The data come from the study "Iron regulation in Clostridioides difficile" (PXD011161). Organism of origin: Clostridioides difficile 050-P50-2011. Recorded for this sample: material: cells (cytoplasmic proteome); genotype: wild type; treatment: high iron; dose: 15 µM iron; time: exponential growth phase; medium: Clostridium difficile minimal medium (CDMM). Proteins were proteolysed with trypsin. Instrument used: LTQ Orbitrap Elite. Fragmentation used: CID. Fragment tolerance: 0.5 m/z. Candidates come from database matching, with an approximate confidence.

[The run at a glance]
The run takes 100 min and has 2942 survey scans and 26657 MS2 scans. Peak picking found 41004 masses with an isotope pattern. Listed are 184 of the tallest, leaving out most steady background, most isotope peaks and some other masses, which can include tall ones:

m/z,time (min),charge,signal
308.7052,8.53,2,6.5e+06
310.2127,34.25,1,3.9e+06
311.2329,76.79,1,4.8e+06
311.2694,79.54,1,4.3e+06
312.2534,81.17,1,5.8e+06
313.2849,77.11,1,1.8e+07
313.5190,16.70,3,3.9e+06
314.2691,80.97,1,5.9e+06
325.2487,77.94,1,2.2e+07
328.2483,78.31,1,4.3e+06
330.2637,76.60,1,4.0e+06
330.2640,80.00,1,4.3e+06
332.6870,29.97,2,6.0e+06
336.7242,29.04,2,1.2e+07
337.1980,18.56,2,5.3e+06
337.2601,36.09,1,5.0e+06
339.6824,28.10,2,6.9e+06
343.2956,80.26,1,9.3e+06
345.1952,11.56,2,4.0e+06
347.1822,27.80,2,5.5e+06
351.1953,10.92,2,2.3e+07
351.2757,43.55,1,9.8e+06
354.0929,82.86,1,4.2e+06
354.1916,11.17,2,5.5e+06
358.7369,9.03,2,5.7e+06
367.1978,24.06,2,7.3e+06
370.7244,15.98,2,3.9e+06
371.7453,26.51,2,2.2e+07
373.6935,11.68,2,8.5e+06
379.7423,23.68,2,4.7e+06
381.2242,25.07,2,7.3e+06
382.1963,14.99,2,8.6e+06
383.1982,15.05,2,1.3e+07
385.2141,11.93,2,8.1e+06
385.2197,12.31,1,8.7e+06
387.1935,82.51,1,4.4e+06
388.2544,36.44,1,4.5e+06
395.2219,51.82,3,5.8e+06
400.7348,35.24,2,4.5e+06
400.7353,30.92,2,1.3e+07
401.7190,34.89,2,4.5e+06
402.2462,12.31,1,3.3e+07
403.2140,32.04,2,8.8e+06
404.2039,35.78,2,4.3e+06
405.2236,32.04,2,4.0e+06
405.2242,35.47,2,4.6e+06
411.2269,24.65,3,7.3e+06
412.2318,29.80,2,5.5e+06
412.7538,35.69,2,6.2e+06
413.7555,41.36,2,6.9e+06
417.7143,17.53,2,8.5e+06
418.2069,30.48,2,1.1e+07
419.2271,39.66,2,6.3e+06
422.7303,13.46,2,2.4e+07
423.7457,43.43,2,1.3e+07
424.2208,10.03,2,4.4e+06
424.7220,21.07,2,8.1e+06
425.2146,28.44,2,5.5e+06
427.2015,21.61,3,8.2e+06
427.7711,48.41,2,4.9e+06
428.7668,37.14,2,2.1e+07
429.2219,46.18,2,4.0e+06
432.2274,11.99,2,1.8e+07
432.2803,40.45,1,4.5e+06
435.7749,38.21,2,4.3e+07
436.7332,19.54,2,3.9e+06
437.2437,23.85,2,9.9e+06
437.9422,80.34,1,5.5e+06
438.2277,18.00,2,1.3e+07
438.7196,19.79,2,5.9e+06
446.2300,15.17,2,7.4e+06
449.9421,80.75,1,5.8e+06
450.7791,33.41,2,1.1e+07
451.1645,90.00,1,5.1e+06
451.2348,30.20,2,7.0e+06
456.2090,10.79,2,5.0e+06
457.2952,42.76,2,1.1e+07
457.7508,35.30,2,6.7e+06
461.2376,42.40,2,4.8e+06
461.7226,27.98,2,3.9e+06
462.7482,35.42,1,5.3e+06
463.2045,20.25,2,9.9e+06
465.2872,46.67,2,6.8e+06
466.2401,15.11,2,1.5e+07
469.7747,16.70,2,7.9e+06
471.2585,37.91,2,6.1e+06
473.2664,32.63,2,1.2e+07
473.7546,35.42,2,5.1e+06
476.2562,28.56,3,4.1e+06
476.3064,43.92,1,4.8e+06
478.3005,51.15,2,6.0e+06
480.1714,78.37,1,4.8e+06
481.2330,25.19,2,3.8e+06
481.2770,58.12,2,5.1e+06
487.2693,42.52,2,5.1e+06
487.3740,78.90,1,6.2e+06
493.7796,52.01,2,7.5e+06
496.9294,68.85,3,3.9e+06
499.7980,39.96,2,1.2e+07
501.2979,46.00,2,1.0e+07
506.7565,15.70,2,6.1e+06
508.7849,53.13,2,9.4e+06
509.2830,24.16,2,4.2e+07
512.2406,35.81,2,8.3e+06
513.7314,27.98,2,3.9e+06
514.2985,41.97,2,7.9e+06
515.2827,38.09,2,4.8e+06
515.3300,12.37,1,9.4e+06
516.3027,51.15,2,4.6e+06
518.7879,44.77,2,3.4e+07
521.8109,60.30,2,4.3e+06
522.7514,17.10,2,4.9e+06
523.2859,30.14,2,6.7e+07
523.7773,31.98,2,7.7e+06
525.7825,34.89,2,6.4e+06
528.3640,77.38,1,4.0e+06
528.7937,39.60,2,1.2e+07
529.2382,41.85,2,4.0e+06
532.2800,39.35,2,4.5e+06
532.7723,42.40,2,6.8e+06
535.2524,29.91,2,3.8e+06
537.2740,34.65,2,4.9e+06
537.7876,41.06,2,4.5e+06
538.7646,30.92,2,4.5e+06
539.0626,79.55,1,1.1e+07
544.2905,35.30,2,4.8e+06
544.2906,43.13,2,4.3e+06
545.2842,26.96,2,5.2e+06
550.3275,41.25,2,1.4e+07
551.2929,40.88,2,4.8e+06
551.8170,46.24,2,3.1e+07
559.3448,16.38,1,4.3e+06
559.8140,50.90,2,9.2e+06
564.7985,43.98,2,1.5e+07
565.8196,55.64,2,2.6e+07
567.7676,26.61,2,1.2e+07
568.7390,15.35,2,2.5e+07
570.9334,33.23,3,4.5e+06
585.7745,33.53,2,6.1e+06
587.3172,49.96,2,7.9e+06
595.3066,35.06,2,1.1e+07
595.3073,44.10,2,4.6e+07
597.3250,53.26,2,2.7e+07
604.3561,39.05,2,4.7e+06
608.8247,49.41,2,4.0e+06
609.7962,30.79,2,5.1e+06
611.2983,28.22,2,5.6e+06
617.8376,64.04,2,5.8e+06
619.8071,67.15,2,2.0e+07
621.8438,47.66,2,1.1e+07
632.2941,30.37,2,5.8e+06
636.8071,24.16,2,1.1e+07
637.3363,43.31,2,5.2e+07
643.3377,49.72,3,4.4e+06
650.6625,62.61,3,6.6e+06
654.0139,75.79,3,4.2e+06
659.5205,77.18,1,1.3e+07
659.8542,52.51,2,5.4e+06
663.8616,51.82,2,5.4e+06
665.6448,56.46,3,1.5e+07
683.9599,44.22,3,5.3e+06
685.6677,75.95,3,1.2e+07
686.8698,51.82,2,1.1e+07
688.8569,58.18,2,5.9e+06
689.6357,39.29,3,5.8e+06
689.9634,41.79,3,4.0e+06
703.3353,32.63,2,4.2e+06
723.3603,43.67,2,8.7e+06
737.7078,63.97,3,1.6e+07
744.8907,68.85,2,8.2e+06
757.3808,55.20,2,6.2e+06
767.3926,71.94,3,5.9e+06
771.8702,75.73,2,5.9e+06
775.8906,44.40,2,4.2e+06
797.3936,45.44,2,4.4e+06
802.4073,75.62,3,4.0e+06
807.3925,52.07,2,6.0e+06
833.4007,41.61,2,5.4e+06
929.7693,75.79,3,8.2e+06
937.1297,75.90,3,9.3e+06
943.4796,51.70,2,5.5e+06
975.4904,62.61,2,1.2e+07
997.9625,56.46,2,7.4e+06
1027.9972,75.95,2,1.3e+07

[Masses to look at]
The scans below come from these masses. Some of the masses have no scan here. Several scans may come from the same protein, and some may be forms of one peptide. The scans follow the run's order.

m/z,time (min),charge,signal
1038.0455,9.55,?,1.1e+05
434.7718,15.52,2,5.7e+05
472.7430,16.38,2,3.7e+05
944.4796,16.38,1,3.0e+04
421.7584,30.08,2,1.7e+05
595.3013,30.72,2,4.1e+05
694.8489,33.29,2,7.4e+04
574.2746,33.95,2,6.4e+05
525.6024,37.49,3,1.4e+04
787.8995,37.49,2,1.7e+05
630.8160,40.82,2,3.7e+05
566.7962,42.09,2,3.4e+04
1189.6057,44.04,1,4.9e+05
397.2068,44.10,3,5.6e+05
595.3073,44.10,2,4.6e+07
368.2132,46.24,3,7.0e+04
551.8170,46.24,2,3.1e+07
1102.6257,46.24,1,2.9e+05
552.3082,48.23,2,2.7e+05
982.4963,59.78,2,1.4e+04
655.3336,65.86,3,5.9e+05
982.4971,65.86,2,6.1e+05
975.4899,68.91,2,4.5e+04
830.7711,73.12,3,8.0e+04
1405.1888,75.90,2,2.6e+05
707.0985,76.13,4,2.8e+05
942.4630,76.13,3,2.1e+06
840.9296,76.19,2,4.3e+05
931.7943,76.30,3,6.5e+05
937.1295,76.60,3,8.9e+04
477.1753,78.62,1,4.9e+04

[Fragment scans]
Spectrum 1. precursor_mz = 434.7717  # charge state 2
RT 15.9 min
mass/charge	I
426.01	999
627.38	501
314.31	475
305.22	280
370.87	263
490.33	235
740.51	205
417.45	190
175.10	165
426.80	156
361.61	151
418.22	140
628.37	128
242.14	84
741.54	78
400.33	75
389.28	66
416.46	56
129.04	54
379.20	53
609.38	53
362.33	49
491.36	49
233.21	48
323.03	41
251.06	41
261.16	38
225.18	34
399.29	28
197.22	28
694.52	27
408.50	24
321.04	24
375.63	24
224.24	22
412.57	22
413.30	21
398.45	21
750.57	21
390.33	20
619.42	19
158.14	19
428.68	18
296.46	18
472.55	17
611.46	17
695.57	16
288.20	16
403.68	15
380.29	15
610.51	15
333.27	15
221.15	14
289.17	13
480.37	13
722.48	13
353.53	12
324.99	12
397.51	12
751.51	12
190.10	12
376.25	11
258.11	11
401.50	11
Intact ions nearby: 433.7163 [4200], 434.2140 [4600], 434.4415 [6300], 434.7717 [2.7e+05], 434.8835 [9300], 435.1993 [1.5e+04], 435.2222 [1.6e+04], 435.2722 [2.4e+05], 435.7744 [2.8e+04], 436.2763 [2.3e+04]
Top candidate: KLHTTLR [99%]
Source protein: Magnesium-transporting ATPase, P-type 1 (mgtA, Q180M0)
Labelled peaks: {"426.01": "p-H2O²⁺", "627.38": "y5", "314.31": "y5²⁺", "305.22": "y5-H2O²⁺", "370.87": "y6²⁺", "490.33": "y4", "740.51": "y6", "175.10": "y1", "628.37": "y5 M+1", "242.14": "b2", "741.54": "y6 M+1", "389.28": "y3", "379.20": "b3", "609.38": "y5-H2O", "362.33": "b3-NH3", "491.36": "y4 M+1", "225.18": "b2-NH3", "694.52": "b6", "224.24": "b2-H2O", "390.33": "y3 M+1", "695.57": "b6 M+1", "380.29": "b3 M+1", "610.51": "y5-H2O M+1"}

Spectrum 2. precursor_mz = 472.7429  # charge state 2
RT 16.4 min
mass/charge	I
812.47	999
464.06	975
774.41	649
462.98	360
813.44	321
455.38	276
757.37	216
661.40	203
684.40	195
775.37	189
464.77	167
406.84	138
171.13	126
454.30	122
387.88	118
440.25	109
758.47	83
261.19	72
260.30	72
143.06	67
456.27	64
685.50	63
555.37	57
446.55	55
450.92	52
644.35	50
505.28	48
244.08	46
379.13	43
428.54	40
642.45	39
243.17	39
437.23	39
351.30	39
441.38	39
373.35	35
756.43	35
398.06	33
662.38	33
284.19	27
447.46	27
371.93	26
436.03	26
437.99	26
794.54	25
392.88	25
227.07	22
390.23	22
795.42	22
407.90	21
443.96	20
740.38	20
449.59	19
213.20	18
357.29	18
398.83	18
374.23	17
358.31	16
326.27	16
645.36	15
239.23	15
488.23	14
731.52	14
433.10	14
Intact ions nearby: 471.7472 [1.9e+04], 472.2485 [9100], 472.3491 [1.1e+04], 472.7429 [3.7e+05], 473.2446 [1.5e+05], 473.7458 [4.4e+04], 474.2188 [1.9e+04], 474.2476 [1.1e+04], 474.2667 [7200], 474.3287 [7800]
Top candidate: AVIRDEQN [99%]
Source protein: Magnesium-transporting ATPase, P-type 1 (mgtA, Q180M0)
Labelled peaks: {"812.47": "b7", "464.06": "p-H2O²⁺", "774.41": "y6", "813.44": "b7 M+1", "757.37": "y6-NH3", "661.40": "y5", "684.40": "b6", "775.37": "y6 M+1", "406.84": "b7²⁺", "171.13": "b2", "387.88": "y6²⁺", "440.25": "b4", "758.47": "y6-NH3 M+1", "261.19": "y2", "143.06": "a2", "685.50": "b6 M+1", "555.37": "b5", "644.35": "y5-NH3", "505.28": "y4", "244.08": "y2-NH3", "243.17": "y2-H2O", "437.23": "y7²⁺", "441.38": "b4 M+1", "756.43": "y6-H2O", "662.38": "y5 M+1", "284.19": "b3", "794.54": "b7-H2O", "390.23": "y3", "645.36": "y5-NH3 M+1"}

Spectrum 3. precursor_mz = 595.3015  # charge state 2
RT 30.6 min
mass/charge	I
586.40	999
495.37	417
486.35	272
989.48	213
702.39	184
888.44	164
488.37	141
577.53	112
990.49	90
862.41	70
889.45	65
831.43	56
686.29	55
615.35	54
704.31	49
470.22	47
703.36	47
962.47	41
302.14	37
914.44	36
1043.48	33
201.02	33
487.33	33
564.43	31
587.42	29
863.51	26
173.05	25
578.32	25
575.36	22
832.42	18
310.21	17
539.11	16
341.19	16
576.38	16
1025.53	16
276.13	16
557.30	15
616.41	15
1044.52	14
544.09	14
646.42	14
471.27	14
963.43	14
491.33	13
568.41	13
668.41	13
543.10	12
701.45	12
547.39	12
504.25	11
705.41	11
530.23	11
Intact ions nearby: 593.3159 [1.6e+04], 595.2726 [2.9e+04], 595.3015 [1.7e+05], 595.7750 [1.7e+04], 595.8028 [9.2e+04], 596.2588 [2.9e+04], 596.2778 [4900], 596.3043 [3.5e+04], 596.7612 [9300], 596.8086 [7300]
Top candidate: SLTGESEPIEK [99%]
Source protein: Magnesium-transporting ATPase, P-type 1 (mgtA, Q180M0)
Labelled peaks: {"586.40": "p-H2O²⁺", "495.37": "y9²⁺", "486.35": "y4", "989.48": "y9", "702.39": "y6", "888.44": "y8", "488.37": "b5", "990.49": "y9 M+1", "889.45": "y8 M+1", "831.43": "y7", "686.29": "b7-H2O", "615.35": "y5", "704.31": "b7", "470.22": "b5-H2O", "703.36": "y6 M+1", "302.14": "b3", "914.44": "b9", "1043.48": "b10", "201.02": "b2", "487.33": "y4 M+1", "173.05": "a2", "575.36": "b6", "832.42": "y7 M+1", "276.13": "y2", "616.41": "y5 M+1", "1044.52": "b10 M+1", "471.27": "b5-H2O M+1", "705.41": "b7 M+1"}

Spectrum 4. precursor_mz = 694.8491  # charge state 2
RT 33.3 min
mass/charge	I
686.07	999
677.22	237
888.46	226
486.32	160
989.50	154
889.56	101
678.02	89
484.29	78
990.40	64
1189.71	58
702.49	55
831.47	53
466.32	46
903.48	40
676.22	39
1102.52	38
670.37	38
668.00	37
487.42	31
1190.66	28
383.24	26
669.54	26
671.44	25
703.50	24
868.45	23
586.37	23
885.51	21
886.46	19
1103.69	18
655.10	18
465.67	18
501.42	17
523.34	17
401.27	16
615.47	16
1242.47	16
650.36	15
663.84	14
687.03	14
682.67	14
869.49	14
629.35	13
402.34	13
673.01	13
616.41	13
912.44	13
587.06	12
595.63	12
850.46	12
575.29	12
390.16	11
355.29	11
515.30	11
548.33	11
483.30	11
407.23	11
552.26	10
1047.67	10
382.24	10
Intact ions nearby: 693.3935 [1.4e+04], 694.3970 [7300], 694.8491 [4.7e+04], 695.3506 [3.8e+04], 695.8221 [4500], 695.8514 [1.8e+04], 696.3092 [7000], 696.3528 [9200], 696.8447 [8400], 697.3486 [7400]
Relative to scan 3, this peptide measures about 199.10 Da heavier. The peaks in common include scan 3's y4, y6, y7, y8 and y9. Moved by the same mass: that scan's b7 to 903.48 (b9 here).
Top candidate: QASLTGESEPIEK [99%]
Source protein: Magnesium-transporting ATPase, P-type 1 (mgtA, Q180M0)
Labelled peaks: {"686.07": "p-H2O²⁺", "888.46": "y8", "486.32": "y4", "989.50": "y9", "889.56": "y8 M+1", "484.29": "b5-NH3", "990.40": "y9 M+1", "1189.71": "y11", "702.49": "y6", "831.47": "y7", "903.48": "b9", "1102.52": "y10", "670.37": "b7-NH3", "487.42": "y4 M+1", "1190.66": "y11 M+1", "383.24": "b4-NH3", "703.50": "y6 M+1", "586.37": "y11-H2O²⁺", "885.51": "b9-H2O", "1103.69": "y10 M+1"}

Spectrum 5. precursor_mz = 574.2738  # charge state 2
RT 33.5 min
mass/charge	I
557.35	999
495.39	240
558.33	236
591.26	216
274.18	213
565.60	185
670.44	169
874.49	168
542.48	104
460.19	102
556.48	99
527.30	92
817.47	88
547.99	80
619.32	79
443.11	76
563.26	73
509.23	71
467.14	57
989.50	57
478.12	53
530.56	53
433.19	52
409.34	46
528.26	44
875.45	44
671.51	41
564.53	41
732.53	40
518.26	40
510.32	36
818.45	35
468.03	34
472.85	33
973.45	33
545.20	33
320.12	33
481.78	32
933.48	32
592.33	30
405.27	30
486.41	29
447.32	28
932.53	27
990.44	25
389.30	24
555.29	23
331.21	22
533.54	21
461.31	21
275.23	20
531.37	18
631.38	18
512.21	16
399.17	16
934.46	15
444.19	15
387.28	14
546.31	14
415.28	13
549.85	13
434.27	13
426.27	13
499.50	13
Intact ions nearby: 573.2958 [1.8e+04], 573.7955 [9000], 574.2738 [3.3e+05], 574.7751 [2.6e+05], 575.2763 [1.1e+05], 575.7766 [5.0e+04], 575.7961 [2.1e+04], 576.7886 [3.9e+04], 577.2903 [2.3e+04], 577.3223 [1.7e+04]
Top candidate: SAGDM(ox)IPADVR [99%]
Source protein: Magnesium-transporting ATPase, P-type 1 (mgtA, Q180M0)
Labelled peaks: {"557.35": "y5", "495.39": "y9²⁺", "558.33": "y5 M+1", "591.26": "b6", "274.18": "y2", "565.60": "p-H2O²⁺", "670.44": "y6", "874.49": "b9", "460.19": "y4 or b5-H2O", "817.47": "y7", "563.26": "a6", "989.50": "y9", "478.12": "b5", "409.34": "y7²⁺", "875.45": "b9 M+1", "671.51": "y6 M+1", "818.45": "y7 M+1", "973.45": "b10", "592.33": "b6 M+1", "932.53": "y8", "990.44": "y9 M+1", "389.30": "y3", "331.21": "b4"}

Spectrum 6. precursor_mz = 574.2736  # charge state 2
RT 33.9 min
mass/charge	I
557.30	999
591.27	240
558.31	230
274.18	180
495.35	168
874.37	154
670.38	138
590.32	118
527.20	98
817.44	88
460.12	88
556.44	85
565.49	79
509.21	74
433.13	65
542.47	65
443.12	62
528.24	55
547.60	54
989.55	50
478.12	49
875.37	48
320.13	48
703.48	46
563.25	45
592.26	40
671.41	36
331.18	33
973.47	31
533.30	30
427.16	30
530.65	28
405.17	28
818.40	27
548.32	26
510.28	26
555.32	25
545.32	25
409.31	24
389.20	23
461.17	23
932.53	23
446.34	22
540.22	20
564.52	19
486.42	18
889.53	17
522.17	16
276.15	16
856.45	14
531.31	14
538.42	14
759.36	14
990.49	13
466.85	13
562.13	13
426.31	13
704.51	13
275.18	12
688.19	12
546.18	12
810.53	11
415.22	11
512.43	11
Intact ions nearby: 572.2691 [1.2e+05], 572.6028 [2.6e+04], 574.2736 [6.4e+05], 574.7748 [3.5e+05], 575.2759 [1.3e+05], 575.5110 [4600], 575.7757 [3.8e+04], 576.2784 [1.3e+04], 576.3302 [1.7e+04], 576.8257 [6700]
The same precursor as scan 5 and at about the same time. Shared peaks include scan 5's y3, y5, y6, y7, y7²⁺, y8, y9 and y9²⁺.
Top candidate: SAGDM(ox)IPADVR [99%]
Source protein: Magnesium-transporting ATPase, P-type 1 (mgtA, Q180M0)
Labelled peaks: {"557.30": "y5", "591.27": "b6", "558.31": "y5 M+1", "274.18": "y2", "495.35": "y9²⁺", "874.37": "b9", "670.38": "y6", "817.44": "y7", "460.12": "b5-H2O or y4", "989.55": "y9", "478.12": "b5", "875.37": "b9 M+1", "563.25": "a6", "592.26": "b6 M+1", "671.41": "y6 M+1", "331.18": "b4", "973.47": "b10", "818.40": "y7 M+1", "409.31": "y7²⁺", "389.20": "y3", "932.53": "y8", "540.22": "y5-NH3", "759.36": "b8", "990.49": "y9 M+1"}

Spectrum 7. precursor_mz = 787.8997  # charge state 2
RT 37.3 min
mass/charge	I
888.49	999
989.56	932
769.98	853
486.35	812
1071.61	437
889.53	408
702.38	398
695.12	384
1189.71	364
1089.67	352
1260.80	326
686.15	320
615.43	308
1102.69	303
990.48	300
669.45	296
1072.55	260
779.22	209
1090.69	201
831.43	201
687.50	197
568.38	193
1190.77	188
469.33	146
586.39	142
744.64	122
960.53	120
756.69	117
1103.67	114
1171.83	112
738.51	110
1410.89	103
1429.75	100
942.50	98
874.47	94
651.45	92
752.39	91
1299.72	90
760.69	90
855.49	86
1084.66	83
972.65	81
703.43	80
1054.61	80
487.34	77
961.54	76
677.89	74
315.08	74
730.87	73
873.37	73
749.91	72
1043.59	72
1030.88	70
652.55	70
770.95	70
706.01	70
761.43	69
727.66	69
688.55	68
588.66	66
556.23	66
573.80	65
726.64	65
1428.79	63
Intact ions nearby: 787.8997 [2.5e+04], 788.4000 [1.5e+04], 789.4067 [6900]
Compared with scan 4, this peptide measures about 186.10 Da heavier. The peaks in common include scan 4's y4, y6, y7, y8, y9, y10 and y11. Shifted by that mass: that scan's b9 to 1089.67 (b11 here).
Top candidate: VSQASLTGESEPIEK [99%]
Source protein: Magnesium-transporting ATPase, P-type 1 (mgtA, Q180M0)
Labelled peaks: {"888.49": "y8", "989.56": "y9", "486.35": "y4", "1071.61": "b11-H2O", "889.53": "y8 M+1", "702.38": "y6", "695.12": "y13²⁺", "1189.71": "y11", "1089.67": "b11", "1260.80": "y12", "615.43": "y5", "1102.69": "y10", "990.48": "y9 M+1", "669.45": "b7-H2O", "779.22": "p-H2O²⁺", "1090.69": "b11 M+1", "831.43": "y7", "687.50": "b7", "568.38": "b6-H2O", "1190.77": "y11 M+1", "469.33": "y4-NH3", "586.39": "b6", "960.53": "b10", "1103.67": "y10 M+1", "738.51": "y14²⁺", "942.50": "b10-H2O", "1299.72": "b13", "855.49": "b9-H2O", "1084.66": "y10-H2O", "703.43": "y6 M+1", "487.34": "y4 M+1", "961.54": "b10 M+1", "873.37": "b9", "688.55": "b7 M+1", "1428.79": "b14"}

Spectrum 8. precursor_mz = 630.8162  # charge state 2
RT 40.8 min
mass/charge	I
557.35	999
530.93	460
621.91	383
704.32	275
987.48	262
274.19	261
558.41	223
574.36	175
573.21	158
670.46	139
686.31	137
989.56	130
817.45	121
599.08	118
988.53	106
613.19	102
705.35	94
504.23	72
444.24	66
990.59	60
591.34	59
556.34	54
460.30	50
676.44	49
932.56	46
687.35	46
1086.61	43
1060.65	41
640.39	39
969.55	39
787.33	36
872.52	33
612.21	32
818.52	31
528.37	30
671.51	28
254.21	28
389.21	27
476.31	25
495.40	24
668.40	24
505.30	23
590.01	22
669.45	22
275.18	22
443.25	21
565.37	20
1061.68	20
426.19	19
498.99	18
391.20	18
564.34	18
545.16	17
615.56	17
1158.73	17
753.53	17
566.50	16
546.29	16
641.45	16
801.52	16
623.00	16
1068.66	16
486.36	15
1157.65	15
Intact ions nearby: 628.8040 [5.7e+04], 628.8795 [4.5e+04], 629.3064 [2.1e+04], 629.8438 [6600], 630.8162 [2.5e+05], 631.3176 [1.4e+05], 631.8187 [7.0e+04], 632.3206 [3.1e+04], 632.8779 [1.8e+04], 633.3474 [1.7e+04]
Against scan 5, the neutral mass is about 113.08 Da heavier. The peaks in common include that scan's y2, y3, y5, y6, y7, y8, y9 and y9²⁺. Shifted by that mass: scan 5's b4 to 444.24 (b5 here), b5 to 591.34 (b6 here), b6 to 704.32 (b7 here), b9 to 987.48 (b10 here), b10 to 1086.61 (b11 here).
Top candidate: LSAGDM(ox)IPADVR [99%]
Source protein: Magnesium-transporting ATPase, P-type 1 (mgtA, Q180M0)
Labelled peaks: {"557.35": "y5", "530.93": "y10²⁺", "621.91": "p-H2O²⁺", "704.32": "b7", "987.48": "b10", "274.19": "y2", "558.41": "y5 M+1", "574.36": "y11²⁺", "573.21": "b6-H2O", "670.46": "y6", "686.31": "b7-H2O", "989.56": "y9", "817.45": "y7", "988.53": "b10 M+1", "705.35": "b7 M+1", "444.24": "b5", "990.59": "y9 M+1", "591.34": "b6", "460.30": "y4", "676.44": "a7", "932.56": "y8", "1086.61": "b11", "1060.65": "y10", "969.55": "b10-H2O", "872.52": "b9", "818.52": "y7 M+1", "671.51": "y6 M+1", "254.21": "b3-H2O", "389.21": "y3", "495.40": "y9²⁺", "443.25": "y4-NH3", "1061.68": "y10 M+1", "426.19": "b5-H2O"}

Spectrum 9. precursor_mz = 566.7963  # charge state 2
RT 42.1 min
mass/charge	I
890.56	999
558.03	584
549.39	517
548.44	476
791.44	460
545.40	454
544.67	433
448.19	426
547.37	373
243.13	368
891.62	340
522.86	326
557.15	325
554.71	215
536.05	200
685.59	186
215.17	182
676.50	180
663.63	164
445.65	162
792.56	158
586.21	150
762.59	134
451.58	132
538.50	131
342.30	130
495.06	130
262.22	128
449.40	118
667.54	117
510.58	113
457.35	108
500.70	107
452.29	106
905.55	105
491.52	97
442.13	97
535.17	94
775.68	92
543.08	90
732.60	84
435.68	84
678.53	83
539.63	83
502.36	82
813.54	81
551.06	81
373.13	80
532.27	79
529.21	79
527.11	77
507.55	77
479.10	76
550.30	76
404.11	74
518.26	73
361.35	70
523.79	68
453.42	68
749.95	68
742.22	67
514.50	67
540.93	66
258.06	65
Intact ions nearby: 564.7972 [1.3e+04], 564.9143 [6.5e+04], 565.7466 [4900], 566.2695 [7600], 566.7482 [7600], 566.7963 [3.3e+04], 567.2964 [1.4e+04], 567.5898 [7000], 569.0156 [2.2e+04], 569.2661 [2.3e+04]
Top candidate: LEVDEVSVSR [99%]
Source protein: Magnesium-transporting ATPase, P-type 1 (mgtA, Q180M0)
Labelled peaks: {"890.56": "y8", "558.03": "p-H2O²⁺", "791.44": "y7", "448.19": "y4", "547.37": "y5", "243.13": "b2", "891.62": "y8 M+1", "215.17": "a2", "676.50": "y6", "792.56": "y7 M+1", "586.21": "b5", "342.30": "b3", "262.22": "y2", "510.58": "y9²⁺", "457.35": "b4", "529.21": "y5-H2O", "361.35": "y3"}

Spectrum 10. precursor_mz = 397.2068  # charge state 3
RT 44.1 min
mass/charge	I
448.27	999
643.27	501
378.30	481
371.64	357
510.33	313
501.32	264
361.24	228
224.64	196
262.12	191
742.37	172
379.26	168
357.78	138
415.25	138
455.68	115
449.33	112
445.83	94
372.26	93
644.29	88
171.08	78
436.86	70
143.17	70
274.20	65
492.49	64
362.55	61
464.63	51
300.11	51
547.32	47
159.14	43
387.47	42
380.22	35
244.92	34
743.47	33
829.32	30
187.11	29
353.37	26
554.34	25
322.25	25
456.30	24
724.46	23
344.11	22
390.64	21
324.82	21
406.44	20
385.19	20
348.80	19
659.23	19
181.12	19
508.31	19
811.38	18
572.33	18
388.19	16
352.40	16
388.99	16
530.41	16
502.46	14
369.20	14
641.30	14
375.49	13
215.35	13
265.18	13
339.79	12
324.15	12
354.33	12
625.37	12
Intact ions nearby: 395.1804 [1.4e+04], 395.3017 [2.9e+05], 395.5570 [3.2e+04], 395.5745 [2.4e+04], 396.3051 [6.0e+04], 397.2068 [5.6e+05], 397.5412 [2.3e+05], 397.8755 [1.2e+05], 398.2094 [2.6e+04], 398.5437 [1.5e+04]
Compared with scan 9, the neutral mass is about 57.02 Da heavier. The peaks in common include scan 9's y2, y3, y4, y5 and y9²⁺. Shifted by that mass: scan 9's b2 to 300.11 (b3 here), b5 to 643.27 (b6 here).
Top candidate: GLEVDEVSVSR [99%]
Source protein: Magnesium-transporting ATPase, P-type 1 (mgtA, Q180M0)
Labelled peaks: {"448.27": "y4", "643.27": "b6", "371.64": "b7²⁺", "510.33": "y9²⁺", "501.32": "y9-H2O²⁺", "361.24": "y3", "224.64": "y4²⁺", "262.12": "y2", "742.37": "b7", "415.25": "b8²⁺", "455.68": "b9-H2O²⁺", "449.33": "y4 M+1", "445.83": "y8²⁺", "644.29": "b6 M+1", "171.08": "b2", "143.17": "a2", "274.20": "y5²⁺", "300.11": "b3", "547.32": "y5", "743.47": "b7 M+1", "829.32": "b8", "322.25": "b6²⁺"}

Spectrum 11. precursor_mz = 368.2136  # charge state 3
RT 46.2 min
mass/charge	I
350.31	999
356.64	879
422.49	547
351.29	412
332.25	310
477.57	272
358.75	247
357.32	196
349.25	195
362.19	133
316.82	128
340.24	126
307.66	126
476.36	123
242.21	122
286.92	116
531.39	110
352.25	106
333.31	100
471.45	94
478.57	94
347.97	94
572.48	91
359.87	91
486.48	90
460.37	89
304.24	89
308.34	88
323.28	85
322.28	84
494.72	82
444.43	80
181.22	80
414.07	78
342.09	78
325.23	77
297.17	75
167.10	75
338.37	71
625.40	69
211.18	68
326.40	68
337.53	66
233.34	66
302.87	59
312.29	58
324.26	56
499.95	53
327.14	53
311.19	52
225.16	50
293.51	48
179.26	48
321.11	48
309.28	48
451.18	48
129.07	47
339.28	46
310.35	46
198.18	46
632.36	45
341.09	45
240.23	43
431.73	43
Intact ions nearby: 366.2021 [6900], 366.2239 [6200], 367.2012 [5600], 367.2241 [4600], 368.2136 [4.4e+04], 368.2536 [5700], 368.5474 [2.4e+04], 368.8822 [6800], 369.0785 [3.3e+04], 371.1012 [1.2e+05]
Top candidate: IQFAATNPIK [99%]
Source protein: Magnesium-transporting ATPase, P-type 1 (mgtA, Q180M0)
Labelled peaks: {"422.49": "b8²⁺", "357.32": "y3", "316.82": "b6²⁺", "242.21": "b2", "286.92": "y5²⁺", "531.39": "b5", "471.45": "y4", "572.48": "y5", "460.37": "b4", "322.28": "y6²⁺", "225.16": "b2-NH3", "632.36": "b6"}

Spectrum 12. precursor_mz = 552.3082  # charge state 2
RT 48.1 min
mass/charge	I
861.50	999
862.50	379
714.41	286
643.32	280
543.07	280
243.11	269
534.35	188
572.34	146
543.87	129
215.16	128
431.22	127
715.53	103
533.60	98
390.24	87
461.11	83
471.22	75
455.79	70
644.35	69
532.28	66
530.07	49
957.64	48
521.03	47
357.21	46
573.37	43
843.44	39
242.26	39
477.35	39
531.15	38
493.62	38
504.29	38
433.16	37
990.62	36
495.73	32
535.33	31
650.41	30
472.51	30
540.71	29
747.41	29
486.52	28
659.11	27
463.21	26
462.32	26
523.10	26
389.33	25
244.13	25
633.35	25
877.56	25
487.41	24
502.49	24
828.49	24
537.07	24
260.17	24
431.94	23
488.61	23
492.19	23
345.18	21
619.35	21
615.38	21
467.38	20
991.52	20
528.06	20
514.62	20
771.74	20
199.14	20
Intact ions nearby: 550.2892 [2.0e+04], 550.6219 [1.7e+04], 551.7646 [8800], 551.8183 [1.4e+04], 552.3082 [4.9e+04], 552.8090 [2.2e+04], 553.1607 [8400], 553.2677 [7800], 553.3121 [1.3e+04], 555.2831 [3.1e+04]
Compared with scan 11, this peptide measures about 0.98 Da heavier. The peaks in common include that scan's y3, y4 and y5.
Top candidate: IQ(deam)FAATNPIK [99%]
Source protein: Magnesium-transporting ATPase, P-type 1 (mgtA, Q180M0)
Labelled peaks: {"861.50": "y8", "862.50": "y8 M+1", "714.41": "y7", "643.32": "y6", "543.07": "p-H2O²⁺", "243.11": "b2", "572.34": "y5", "215.16": "a2", "431.22": "y8²⁺", "715.53": "y7 M+1", "390.24": "b3", "461.11": "b4", "471.22": "y4", "644.35": "y6 M+1", "532.28": "b5", "957.64": "b9", "357.21": "y3", "573.37": "y5 M+1", "843.44": "y8-H2O", "242.26": "y2-H2O", "504.29": "a5", "433.16": "a4", "990.62": "y9", "495.73": "y9²⁺", "747.41": "b7", "633.35": "b6", "260.17": "y2", "615.38": "b6-H2O", "991.52": "y9 M+1"}

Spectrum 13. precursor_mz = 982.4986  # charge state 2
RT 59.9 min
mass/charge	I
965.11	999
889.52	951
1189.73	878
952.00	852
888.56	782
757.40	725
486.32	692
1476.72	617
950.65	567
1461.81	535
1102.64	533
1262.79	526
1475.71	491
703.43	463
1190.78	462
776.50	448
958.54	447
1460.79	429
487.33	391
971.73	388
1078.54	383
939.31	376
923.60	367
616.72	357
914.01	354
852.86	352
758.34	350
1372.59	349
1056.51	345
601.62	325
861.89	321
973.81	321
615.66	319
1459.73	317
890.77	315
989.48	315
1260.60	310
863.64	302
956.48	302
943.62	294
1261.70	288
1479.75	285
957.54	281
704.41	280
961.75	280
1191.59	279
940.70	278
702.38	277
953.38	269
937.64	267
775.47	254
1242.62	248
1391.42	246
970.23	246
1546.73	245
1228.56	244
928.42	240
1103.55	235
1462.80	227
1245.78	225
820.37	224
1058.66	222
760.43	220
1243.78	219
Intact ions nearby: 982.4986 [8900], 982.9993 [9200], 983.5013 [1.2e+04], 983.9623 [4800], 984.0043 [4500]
Top candidate: not identified

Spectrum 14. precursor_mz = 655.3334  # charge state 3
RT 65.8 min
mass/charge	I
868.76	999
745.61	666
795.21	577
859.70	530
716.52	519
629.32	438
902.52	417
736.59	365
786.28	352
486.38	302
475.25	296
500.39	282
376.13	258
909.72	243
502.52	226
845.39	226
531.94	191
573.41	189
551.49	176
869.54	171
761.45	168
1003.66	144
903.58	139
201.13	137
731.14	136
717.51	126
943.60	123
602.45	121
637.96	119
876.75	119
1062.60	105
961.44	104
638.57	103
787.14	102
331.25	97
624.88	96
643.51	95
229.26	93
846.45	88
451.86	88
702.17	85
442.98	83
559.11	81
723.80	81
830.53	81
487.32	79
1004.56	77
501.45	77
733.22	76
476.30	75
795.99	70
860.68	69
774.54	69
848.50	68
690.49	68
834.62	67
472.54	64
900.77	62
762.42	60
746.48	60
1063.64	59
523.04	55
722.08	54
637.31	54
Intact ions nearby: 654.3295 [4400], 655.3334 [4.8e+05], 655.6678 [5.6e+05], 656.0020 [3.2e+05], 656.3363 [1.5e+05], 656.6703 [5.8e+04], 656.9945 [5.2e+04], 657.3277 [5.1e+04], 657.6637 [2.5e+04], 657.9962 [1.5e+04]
Top candidate: DLFVSQASLTGESEPIE(me)K [50%]; else DLFVSQASLTGESE(me)PIEK [35%]; else none of these [15%]
These differ only in where the modification sits.
Source protein: Magnesium-transporting ATPase, P-type 1 (mgtA, Q180M0)
Labelled peaks (first sequence): {"868.76": "y16²⁺", "745.61": "y14²⁺", "795.21": "y15²⁺", "859.70": "y16-H2O²⁺", "716.52": "y6", "629.32": "y5", "902.52": "y8", "736.59": "y14-H2O²⁺", "475.25": "b4", "500.39": "y4", "376.13": "b3", "909.72": "b17²⁺", "502.52": "y9²⁺", "845.39": "y7", "531.94": "b10²⁺", "551.49": "b11-H2O²⁺", "761.45": "b7", "1003.66": "y9", "903.58": "y8 M+1", "201.13": "a2", "717.51": "y6 M+1", "943.60": "b9-H2O", "602.45": "y11²⁺", "637.96": "y12²⁺", "1062.60": "b10", "961.44": "b9", "624.88": "b12²⁺", "229.26": "b2", "846.45": "y7 M+1", "451.86": "y8²⁺", "702.17": "y13²⁺", "559.11": "y10²⁺", "830.53": "b8-H2O", "1004.56": "y9 M+1", "501.45": "y4 M+1", "476.30": "b4 M+1", "848.50": "b8", "690.49": "b6", "472.54": "b9-H2O²⁺", "762.42": "b7 M+1", "1063.64": "b10 M+1", "523.04": "b10-H2O²⁺"}

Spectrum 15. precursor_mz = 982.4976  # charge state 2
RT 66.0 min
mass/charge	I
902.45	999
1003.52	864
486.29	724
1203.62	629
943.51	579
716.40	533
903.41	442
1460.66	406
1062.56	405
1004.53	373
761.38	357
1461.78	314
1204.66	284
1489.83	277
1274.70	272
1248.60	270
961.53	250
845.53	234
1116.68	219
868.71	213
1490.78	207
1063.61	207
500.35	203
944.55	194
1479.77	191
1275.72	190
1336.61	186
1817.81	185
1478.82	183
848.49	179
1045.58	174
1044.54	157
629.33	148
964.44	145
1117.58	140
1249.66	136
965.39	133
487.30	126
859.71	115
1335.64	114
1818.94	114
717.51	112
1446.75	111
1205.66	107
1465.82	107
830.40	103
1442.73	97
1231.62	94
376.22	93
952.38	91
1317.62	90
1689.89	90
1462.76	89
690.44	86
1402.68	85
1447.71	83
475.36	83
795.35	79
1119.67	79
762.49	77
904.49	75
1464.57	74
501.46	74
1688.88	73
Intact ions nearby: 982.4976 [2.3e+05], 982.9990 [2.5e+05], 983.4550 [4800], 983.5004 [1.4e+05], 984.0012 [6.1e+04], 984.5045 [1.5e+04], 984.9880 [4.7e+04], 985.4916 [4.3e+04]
Relative to scan 7, this peptide measures about 389.20 Da heavier. The peaks in common include scan 7's y4. Moved by the same mass: scan 7's b11 to 1478.82 (b14 here), b13 to 1688.88 (b16 here), b14 to 1817.81 (b17 here).
Top candidate: DLFVSQASLTGESE(me)PIEK [85%]; else none of these [15%]
Source protein: Magnesium-transporting ATPase, P-type 1 (mgtA, Q180M0)
Labelled peaks: {"902.45": "y8", "1003.52": "y9", "486.29": "y4", "1203.62": "y11", "943.51": "b9-H2O", "716.40": "y6", "903.41": "y8 M+1", "1460.66": "b14-H2O", "1062.56": "b10", "1004.53": "y9 M+1", "761.38": "b7", "1461.78": "b14-H2O M+1", "1204.66": "y11 M+1", "1489.83": "y14", "1274.70": "y12", "1248.60": "b12", "961.53": "b9", "845.53": "y7", "1116.68": "y10", "868.71": "y16²⁺", "1490.78": "y14 M+1", "1063.61": "b10 M+1", "944.55": "b9-H2O M+1", "1479.77": "b14 M+1", "1275.72": "y12 M+1", "1817.81": "b17", "1478.82": "b14", "848.49": "b8", "1045.58": "b10-NH3", "1044.54": "b10-H2O", "629.33": "y5", "1117.58": "y10 M+1", "1249.66": "b12 M+1", "487.30": "y4 M+1", "1335.64": "b13", "1818.94": "b17 M+1", "717.51": "y6 M+1", "830.40": "b8-H2O", "1231.62": "b12-NH3", "376.22": "b3", "1317.62": "b13-H2O", "1689.89": "b16 M+1", "690.44": "b6", "1402.68": "y13", "475.36": "b4", "795.35": "y15²⁺", "1119.67": "b11", "762.49": "b7 M+1", "1688.88": "b16"}

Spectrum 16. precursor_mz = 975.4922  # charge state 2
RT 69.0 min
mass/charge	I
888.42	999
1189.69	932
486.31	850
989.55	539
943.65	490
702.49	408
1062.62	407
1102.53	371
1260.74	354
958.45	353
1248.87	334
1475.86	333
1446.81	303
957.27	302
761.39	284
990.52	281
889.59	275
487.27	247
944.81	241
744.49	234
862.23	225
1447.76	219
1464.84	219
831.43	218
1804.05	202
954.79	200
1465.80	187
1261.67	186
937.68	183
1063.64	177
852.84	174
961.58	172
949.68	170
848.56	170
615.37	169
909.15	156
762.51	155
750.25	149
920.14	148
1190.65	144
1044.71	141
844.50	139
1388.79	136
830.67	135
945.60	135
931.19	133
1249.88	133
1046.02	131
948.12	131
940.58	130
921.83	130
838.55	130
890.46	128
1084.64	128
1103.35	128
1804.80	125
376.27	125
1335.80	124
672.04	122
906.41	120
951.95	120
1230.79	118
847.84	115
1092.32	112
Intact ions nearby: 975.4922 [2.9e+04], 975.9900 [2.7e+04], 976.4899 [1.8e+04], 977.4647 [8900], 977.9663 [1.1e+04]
Against scan 15, the neutral mass is about 14.01 Da lighter. The peaks in common include scan 15's b3, b7, b8, b9, b10, b12, b13 and y4. Shifted by that mass: scan 15's b14 to 1464.84, b17 to 1804.05, y5 to 615.37, y6 to 702.49, y8 to 888.42.
Top candidate: DLFVSQASLTGESEPIEK [99%]
Source protein: Magnesium-transporting ATPase, P-type 1 (mgtA, Q180M0)
Labelled peaks: {"888.42": "y8", "1189.69": "y11", "486.31": "y4", "989.55": "y9", "943.65": "b9-H2O", "702.49": "y6", "1062.62": "b10", "1102.53": "y10", "1260.74": "y12", "1248.87": "b12", "1475.86": "y14", "1446.81": "b14-H2O", "761.39": "b7", "990.52": "y9 M+1", "889.59": "y8 M+1", "487.27": "y4 M+1", "944.81": "b9-H2O M+1", "744.49": "b7-NH3", "1464.84": "b14", "831.43": "y7 or b8-NH3", "1804.05": "b17", "1465.80": "b14 M+1", "1261.67": "y12 M+1", "1063.64": "b10 M+1", "961.58": "b9", "848.56": "b8", "615.37": "y5", "762.51": "b7 M+1", "1190.65": "y11 M+1", "1044.71": "b10-H2O", "1388.79": "y13", "830.67": "b8-H2O", "1249.88": "b12 M+1", "1084.64": "y10-H2O", "1103.35": "y10 M+1", "376.27": "b3", "1335.80": "b13", "1230.79": "b12-H2O"}

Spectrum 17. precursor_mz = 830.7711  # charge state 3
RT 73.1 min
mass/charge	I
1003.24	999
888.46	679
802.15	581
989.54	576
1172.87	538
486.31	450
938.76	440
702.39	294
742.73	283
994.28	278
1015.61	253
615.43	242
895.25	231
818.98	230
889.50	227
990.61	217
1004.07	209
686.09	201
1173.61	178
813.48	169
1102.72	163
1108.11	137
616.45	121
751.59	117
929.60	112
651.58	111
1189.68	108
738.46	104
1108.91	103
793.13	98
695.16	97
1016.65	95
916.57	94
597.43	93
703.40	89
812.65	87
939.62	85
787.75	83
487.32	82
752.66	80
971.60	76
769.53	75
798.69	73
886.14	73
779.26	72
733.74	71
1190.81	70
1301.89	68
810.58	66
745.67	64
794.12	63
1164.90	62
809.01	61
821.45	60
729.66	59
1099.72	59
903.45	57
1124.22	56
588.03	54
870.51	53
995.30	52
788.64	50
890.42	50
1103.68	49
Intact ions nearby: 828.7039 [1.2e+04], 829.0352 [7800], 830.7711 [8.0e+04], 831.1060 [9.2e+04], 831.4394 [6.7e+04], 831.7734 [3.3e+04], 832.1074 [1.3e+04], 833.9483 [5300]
Against scan 16, the neutral mass is about 540.32 Da heavier. Shared peaks include scan 16's y4, y5, y6, y8, y9 and y11. Shifted by that mass: scan 16's b3 to 916.57 (b8 here), b7 to 1301.89 (b12 here).
Top candidate: ILDAKDLFVSQASLTGESEPIEK [99%]
Source protein: Magnesium-transporting ATPase, P-type 1 (mgtA, Q180M0)
Labelled peaks: {"1003.24": "b19²⁺", "888.46": "y8", "802.15": "b15²⁺", "989.54": "y9", "1172.87": "b22²⁺", "486.31": "y4", "938.76": "b18²⁺", "702.39": "y6", "994.28": "b19-H2O²⁺", "1015.61": "b9", "615.43": "y5", "895.25": "b17²⁺", "889.50": "y8 M+1", "990.61": "y9 M+1", "686.09": "b13-H2O²⁺ or y13-H2O²⁺", "813.48": "y7-H2O", "1102.72": "b10 or y10", "1108.11": "b21²⁺", "616.45": "y5 M+1", "751.59": "b14²⁺", "929.60": "b18-H2O²⁺", "651.58": "b12²⁺", "1189.68": "y11", "738.46": "y14²⁺", "793.13": "b15-H2O²⁺ or y22³⁺", "695.16": "b13²⁺ or y13²⁺", "1016.65": "b9 M+1", "916.57": "b8", "703.40": "y6 M+1", "487.32": "y4 M+1", "971.60": "y9-H2O", "769.53": "b7", "886.14": "b17-H2O²⁺", "1190.81": "y11 M+1", "1301.89": "b12", "821.45": "b16-H2O²⁺", "870.51": "y8-H2O"}

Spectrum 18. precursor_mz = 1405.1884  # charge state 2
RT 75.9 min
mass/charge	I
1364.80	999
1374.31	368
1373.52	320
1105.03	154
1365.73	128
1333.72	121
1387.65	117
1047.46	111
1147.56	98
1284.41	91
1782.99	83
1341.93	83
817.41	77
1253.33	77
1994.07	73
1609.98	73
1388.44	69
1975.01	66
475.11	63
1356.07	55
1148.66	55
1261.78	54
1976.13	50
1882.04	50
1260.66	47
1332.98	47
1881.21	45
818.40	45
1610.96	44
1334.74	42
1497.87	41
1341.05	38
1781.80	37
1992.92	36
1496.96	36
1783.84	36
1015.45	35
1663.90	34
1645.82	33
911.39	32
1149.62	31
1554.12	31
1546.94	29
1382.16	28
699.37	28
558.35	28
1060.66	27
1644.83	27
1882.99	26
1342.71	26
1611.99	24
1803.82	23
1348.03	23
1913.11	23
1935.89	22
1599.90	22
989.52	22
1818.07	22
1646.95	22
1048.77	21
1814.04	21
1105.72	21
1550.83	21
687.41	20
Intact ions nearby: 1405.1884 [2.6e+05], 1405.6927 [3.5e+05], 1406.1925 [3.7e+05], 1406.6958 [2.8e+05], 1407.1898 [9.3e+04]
Top candidate: EIPM(ox)DDLVVGDIVHLSAGDM(ox)IPADVR [50%]; else ELPM(ox)DDLVVGDIVHLSAGDM(ox)IPADVR [50%]
The sequence fits with Ile and with Leu.
Source protein: Magnesium-transporting ATPase, P-type 1 (mgtA, Q180M0)
Labelled peaks (first sequence): {"1105.03": "y21²⁺", "1047.46": "y20²⁺", "1147.56": "y11", "1284.41": "y24²⁺", "817.41": "y7", "1609.98": "y15", "1975.01": "b19-H2O", "1148.66": "y11 M+1", "1976.13": "b19-H2O M+1", "1260.66": "y12", "818.40": "y7 M+1", "1610.96": "y15 M+1", "1497.87": "y14 M+1", "1781.80": "y17", "1992.92": "b19", "1496.96": "y14", "911.39": "b8-H2O", "1060.66": "y10", "1644.83": "b15-H2O", "989.52": "y9"}

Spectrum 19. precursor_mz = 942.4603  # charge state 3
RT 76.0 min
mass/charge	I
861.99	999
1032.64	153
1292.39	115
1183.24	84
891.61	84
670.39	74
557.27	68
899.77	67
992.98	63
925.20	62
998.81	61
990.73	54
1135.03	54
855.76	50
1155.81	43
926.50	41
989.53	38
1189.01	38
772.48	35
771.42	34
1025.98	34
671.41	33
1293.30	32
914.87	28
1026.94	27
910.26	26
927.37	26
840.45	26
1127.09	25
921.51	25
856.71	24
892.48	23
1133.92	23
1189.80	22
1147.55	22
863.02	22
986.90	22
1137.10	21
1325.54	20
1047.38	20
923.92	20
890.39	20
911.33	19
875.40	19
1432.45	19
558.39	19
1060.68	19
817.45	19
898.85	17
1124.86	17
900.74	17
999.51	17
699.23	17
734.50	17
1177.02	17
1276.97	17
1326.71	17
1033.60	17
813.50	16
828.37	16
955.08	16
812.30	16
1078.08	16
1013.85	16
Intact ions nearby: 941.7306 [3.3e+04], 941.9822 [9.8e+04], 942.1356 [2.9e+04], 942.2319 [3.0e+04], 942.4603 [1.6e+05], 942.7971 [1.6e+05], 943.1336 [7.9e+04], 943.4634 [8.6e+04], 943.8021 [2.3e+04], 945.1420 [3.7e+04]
Top candidate: EIPM(diox)DDLVVGDIVHLSAGDM(ox)IPADVR [45%]; else ELPM(diox)DDLVVGDIVHLSAGDM(ox)IPADVR [45%]; else none of these [10%]
The sequence fits with Ile and with Leu.
Source protein: Magnesium-transporting ATPase, P-type 1 (mgtA, Q180M0)
Labelled peaks (first sequence): {"861.99": "y24³⁺", "1292.39": "y24²⁺", "1183.24": "b22²⁺", "891.61": "y17²⁺", "670.39": "y6", "557.27": "y5", "990.73": "y19²⁺", "1135.03": "b21²⁺", "989.53": "y9", "671.41": "y6 M+1", "1147.55": "y11", "558.39": "y5 M+1"}

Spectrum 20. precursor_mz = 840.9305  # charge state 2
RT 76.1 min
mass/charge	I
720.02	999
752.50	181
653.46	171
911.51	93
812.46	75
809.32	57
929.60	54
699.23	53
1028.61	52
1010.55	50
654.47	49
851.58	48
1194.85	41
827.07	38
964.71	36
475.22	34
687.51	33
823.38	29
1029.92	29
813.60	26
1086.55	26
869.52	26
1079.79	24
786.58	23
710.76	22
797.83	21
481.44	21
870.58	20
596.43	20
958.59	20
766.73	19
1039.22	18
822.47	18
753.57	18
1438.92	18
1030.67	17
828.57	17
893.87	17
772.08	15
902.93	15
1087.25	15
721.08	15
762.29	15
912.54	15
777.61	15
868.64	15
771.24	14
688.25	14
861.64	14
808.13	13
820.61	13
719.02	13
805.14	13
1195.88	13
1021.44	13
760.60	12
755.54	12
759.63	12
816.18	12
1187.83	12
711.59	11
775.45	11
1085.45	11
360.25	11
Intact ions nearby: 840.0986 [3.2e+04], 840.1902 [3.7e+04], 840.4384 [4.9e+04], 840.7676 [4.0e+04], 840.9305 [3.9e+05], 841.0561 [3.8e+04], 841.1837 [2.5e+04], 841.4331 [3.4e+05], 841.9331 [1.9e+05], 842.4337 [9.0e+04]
Top candidate: EIPM(ox)DDLVVGDIVHL [50%]; else ELPM(ox)DDLVVGDIVHL [50%]
The sequence fits with Ile and with Leu.
Source protein: Magnesium-transporting ATPase, P-type 1 (mgtA, Q180M0)
Labelled peaks (first sequence): {"720.02": "y13²⁺", "752.50": "y7", "653.46": "y6", "911.51": "b8-H2O", "812.46": "b7-H2O", "929.60": "b8", "699.23": "b6-H2O", "1028.61": "b9", "1010.55": "b9-H2O", "654.47": "y6 M+1", "851.58": "y8", "1194.85": "y11", "964.71": "y9", "813.60": "b7-H2O M+1", "1079.79": "y10", "481.44": "y4", "753.57": "y7 M+1", "912.54": "b8-H2O M+1", "1195.88": "y11 M+1"}

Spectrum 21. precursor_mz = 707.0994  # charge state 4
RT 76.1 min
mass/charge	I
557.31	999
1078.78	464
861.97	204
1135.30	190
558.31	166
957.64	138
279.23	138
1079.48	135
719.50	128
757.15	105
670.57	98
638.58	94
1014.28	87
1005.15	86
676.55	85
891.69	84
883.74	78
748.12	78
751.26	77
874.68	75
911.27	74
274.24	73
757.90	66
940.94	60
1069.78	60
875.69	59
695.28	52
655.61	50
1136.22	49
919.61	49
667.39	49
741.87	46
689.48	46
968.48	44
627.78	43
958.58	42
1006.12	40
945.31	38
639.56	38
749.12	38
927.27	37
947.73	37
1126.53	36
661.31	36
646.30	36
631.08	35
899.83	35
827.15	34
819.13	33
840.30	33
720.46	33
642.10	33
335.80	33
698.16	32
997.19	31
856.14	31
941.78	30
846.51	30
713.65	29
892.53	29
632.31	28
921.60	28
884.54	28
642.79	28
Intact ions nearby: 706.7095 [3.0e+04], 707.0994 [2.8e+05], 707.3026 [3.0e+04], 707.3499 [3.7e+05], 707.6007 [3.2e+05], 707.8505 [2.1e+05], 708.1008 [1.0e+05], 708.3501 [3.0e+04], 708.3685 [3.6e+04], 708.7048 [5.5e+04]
Top candidate: EIPM(diox)DDLVVGDIVHLSAGDM(ox)IPADVR [40%]; else ELPM(diox)DDLVVGDIVHLSAGDM(ox)IPADVR [40%]; else none of these [20%]
The sequence fits with Ile and with Leu.
Source protein: Magnesium-transporting ATPase, P-type 1 (mgtA, Q180M0)
Labelled peaks (first sequence): {"557.31": "y5", "1078.78": "b20²⁺", "861.97": "y24³⁺", "1135.30": "b21²⁺", "558.31": "y5 M+1", "279.23": "y5²⁺", "670.57": "y6", "1005.15": "b19²⁺", "891.69": "y17²⁺", "274.24": "y2", "947.73": "b18²⁺", "846.51": "b7"}

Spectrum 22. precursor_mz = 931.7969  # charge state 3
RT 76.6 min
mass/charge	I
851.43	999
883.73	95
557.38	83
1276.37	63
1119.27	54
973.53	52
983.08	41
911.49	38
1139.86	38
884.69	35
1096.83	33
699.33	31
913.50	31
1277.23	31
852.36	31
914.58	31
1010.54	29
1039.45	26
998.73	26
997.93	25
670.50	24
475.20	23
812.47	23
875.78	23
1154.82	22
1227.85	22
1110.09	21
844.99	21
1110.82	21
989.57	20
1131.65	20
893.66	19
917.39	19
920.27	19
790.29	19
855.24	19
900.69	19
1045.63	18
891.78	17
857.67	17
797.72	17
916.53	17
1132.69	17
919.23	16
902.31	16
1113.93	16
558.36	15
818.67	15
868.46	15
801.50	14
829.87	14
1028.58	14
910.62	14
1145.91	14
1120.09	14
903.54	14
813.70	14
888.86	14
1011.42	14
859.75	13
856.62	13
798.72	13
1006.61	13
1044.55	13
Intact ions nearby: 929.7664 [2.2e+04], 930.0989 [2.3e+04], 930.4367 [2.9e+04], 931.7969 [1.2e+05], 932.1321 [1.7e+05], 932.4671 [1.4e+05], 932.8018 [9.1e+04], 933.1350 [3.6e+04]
Top candidate: EIPM(ox)DDLVVGDIVHLSAGDMIPADVR [50%]; else ELPM(ox)DDLVVGDIVHLSAGDMIPADVR [50%]
The sequence fits with Ile and with Leu.
Source protein: Magnesium-transporting ATPase, P-type 1 (mgtA, Q180M0)
Labelled peaks (first sequence): {"851.43": "y24³⁺", "883.73": "y17²⁺", "557.38": "y5", "1276.37": "y24²⁺", "1119.27": "b21²⁺", "973.53": "y9", "1096.83": "y21²⁺", "699.33": "b6-H2O", "1010.54": "b9-H2O", "1039.45": "y20²⁺", "670.50": "y6", "812.47": "b7-H2O", "875.78": "b16²⁺", "558.36": "y5 M+1", "1011.42": "b9-H2O M+1"}

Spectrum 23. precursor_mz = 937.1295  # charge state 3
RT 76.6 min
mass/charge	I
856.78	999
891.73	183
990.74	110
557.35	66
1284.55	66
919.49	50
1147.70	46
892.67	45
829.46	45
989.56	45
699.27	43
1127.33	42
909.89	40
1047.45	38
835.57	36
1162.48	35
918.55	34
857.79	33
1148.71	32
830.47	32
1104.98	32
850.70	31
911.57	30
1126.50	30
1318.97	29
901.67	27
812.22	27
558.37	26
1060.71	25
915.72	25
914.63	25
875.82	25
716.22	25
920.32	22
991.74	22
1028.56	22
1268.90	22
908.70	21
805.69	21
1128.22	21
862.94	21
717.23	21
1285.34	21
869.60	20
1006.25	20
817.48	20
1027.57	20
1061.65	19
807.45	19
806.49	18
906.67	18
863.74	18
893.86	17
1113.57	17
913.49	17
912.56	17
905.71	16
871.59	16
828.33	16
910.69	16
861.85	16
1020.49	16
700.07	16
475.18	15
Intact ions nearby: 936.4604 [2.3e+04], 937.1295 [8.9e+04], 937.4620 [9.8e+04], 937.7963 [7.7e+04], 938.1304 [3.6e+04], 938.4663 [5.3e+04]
Top candidate: EIPM(ox)DDLVVGDIVHLSAGDM(ox)IPADVR [50%]; else ELPM(ox)DDLVVGDIVHLSAGDM(ox)IPADVR [50%]
The sequence fits with Ile and with Leu.
Source protein: Magnesium-transporting ATPase, P-type 1 (mgtA, Q180M0)
Labelled peaks (first sequence): {"856.78": "y24³⁺", "891.73": "y17²⁺", "990.74": "y19²⁺", "557.35": "y5", "1147.70": "y11", "989.56": "y9", "1127.33": "b21²⁺", "1148.71": "y11 M+1", "558.37": "y5 M+1", "1060.71": "y10", "1028.56": "b9", "1268.90": "b24²⁺", "805.69": "y15²⁺", "817.48": "y7", "1061.65": "y10 M+1"}

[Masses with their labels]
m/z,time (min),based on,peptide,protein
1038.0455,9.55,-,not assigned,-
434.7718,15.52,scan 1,KLHTTLR,mgtA
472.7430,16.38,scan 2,AVIRDEQN,mgtA
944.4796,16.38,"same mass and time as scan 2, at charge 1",AVIRDEQN,mgtA
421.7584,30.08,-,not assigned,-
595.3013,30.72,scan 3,SLTGESEPIEK,mgtA
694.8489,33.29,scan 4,QASLTGESEPIEK,mgtA
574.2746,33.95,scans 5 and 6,SAGDM(ox)IPADVR,mgtA
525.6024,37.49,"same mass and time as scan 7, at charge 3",VSQASLTGESEPIEK,mgtA
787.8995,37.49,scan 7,VSQASLTGESEPIEK,mgtA
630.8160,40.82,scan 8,LSAGDM(ox)IPADVR,mgtA
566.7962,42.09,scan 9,LEVDEVSVSR,mgtA
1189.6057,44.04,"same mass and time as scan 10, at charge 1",GLEVDEVSVSR,mgtA
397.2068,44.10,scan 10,GLEVDEVSVSR,mgtA
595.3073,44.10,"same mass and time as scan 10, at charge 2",GLEVDEVSVSR,mgtA
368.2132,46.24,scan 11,IQFAATNPIK,mgtA
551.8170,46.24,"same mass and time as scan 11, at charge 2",IQFAATNPIK,mgtA
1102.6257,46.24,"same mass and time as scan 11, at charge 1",IQFAATNPIK,mgtA
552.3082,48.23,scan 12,IQ(deam)FAATNPIK,mgtA
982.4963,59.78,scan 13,not assigned,-
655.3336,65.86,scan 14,DLFVSQASLTGESEPIE(me)K (site uncertain),mgtA
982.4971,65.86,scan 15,DLFVSQASLTGESE(me)PIEK,mgtA
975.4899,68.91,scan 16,DLFVSQASLTGESEPIEK,mgtA
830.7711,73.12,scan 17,ILDAKDLFVSQASLTGESEPIEK,mgtA
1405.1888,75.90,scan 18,EIPM(ox)DDLVVGDIVHLSAGDM(ox)IPADVR (I or L uncertain),mgtA
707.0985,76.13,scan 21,EIPM(diox)DDLVVGDIVHLSAGDM(ox)IPADVR (I or L uncertain),mgtA
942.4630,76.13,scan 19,EIPM(diox)DDLVVGDIVHLSAGDM(ox)IPADVR (I or L uncertain),mgtA
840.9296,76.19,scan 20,EIPM(ox)DDLVVGDIVHL (I or L uncertain),mgtA
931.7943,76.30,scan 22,EIPM(ox)DDLVVGDIVHLSAGDMIPADVR (I or L uncertain),mgtA
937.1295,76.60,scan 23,EIPM(ox)DDLVVGDIVHLSAGDM(ox)IPADVR (I or L uncertain),mgtA
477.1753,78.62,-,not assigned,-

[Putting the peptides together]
- Scans 1, 2, 3, 4, 5, 6, 7, 8, 9, 10, 11, 12, 14, 15, 16, 17, 18, 19, 20, 21, 22 and 23: 14 peptides of Magnesium-transporting ATPase, P-type 1 (mgtA, Q180M0). These scans cover residues 17-24, 27-36, 41-58 and 169-217 of its 921 residues.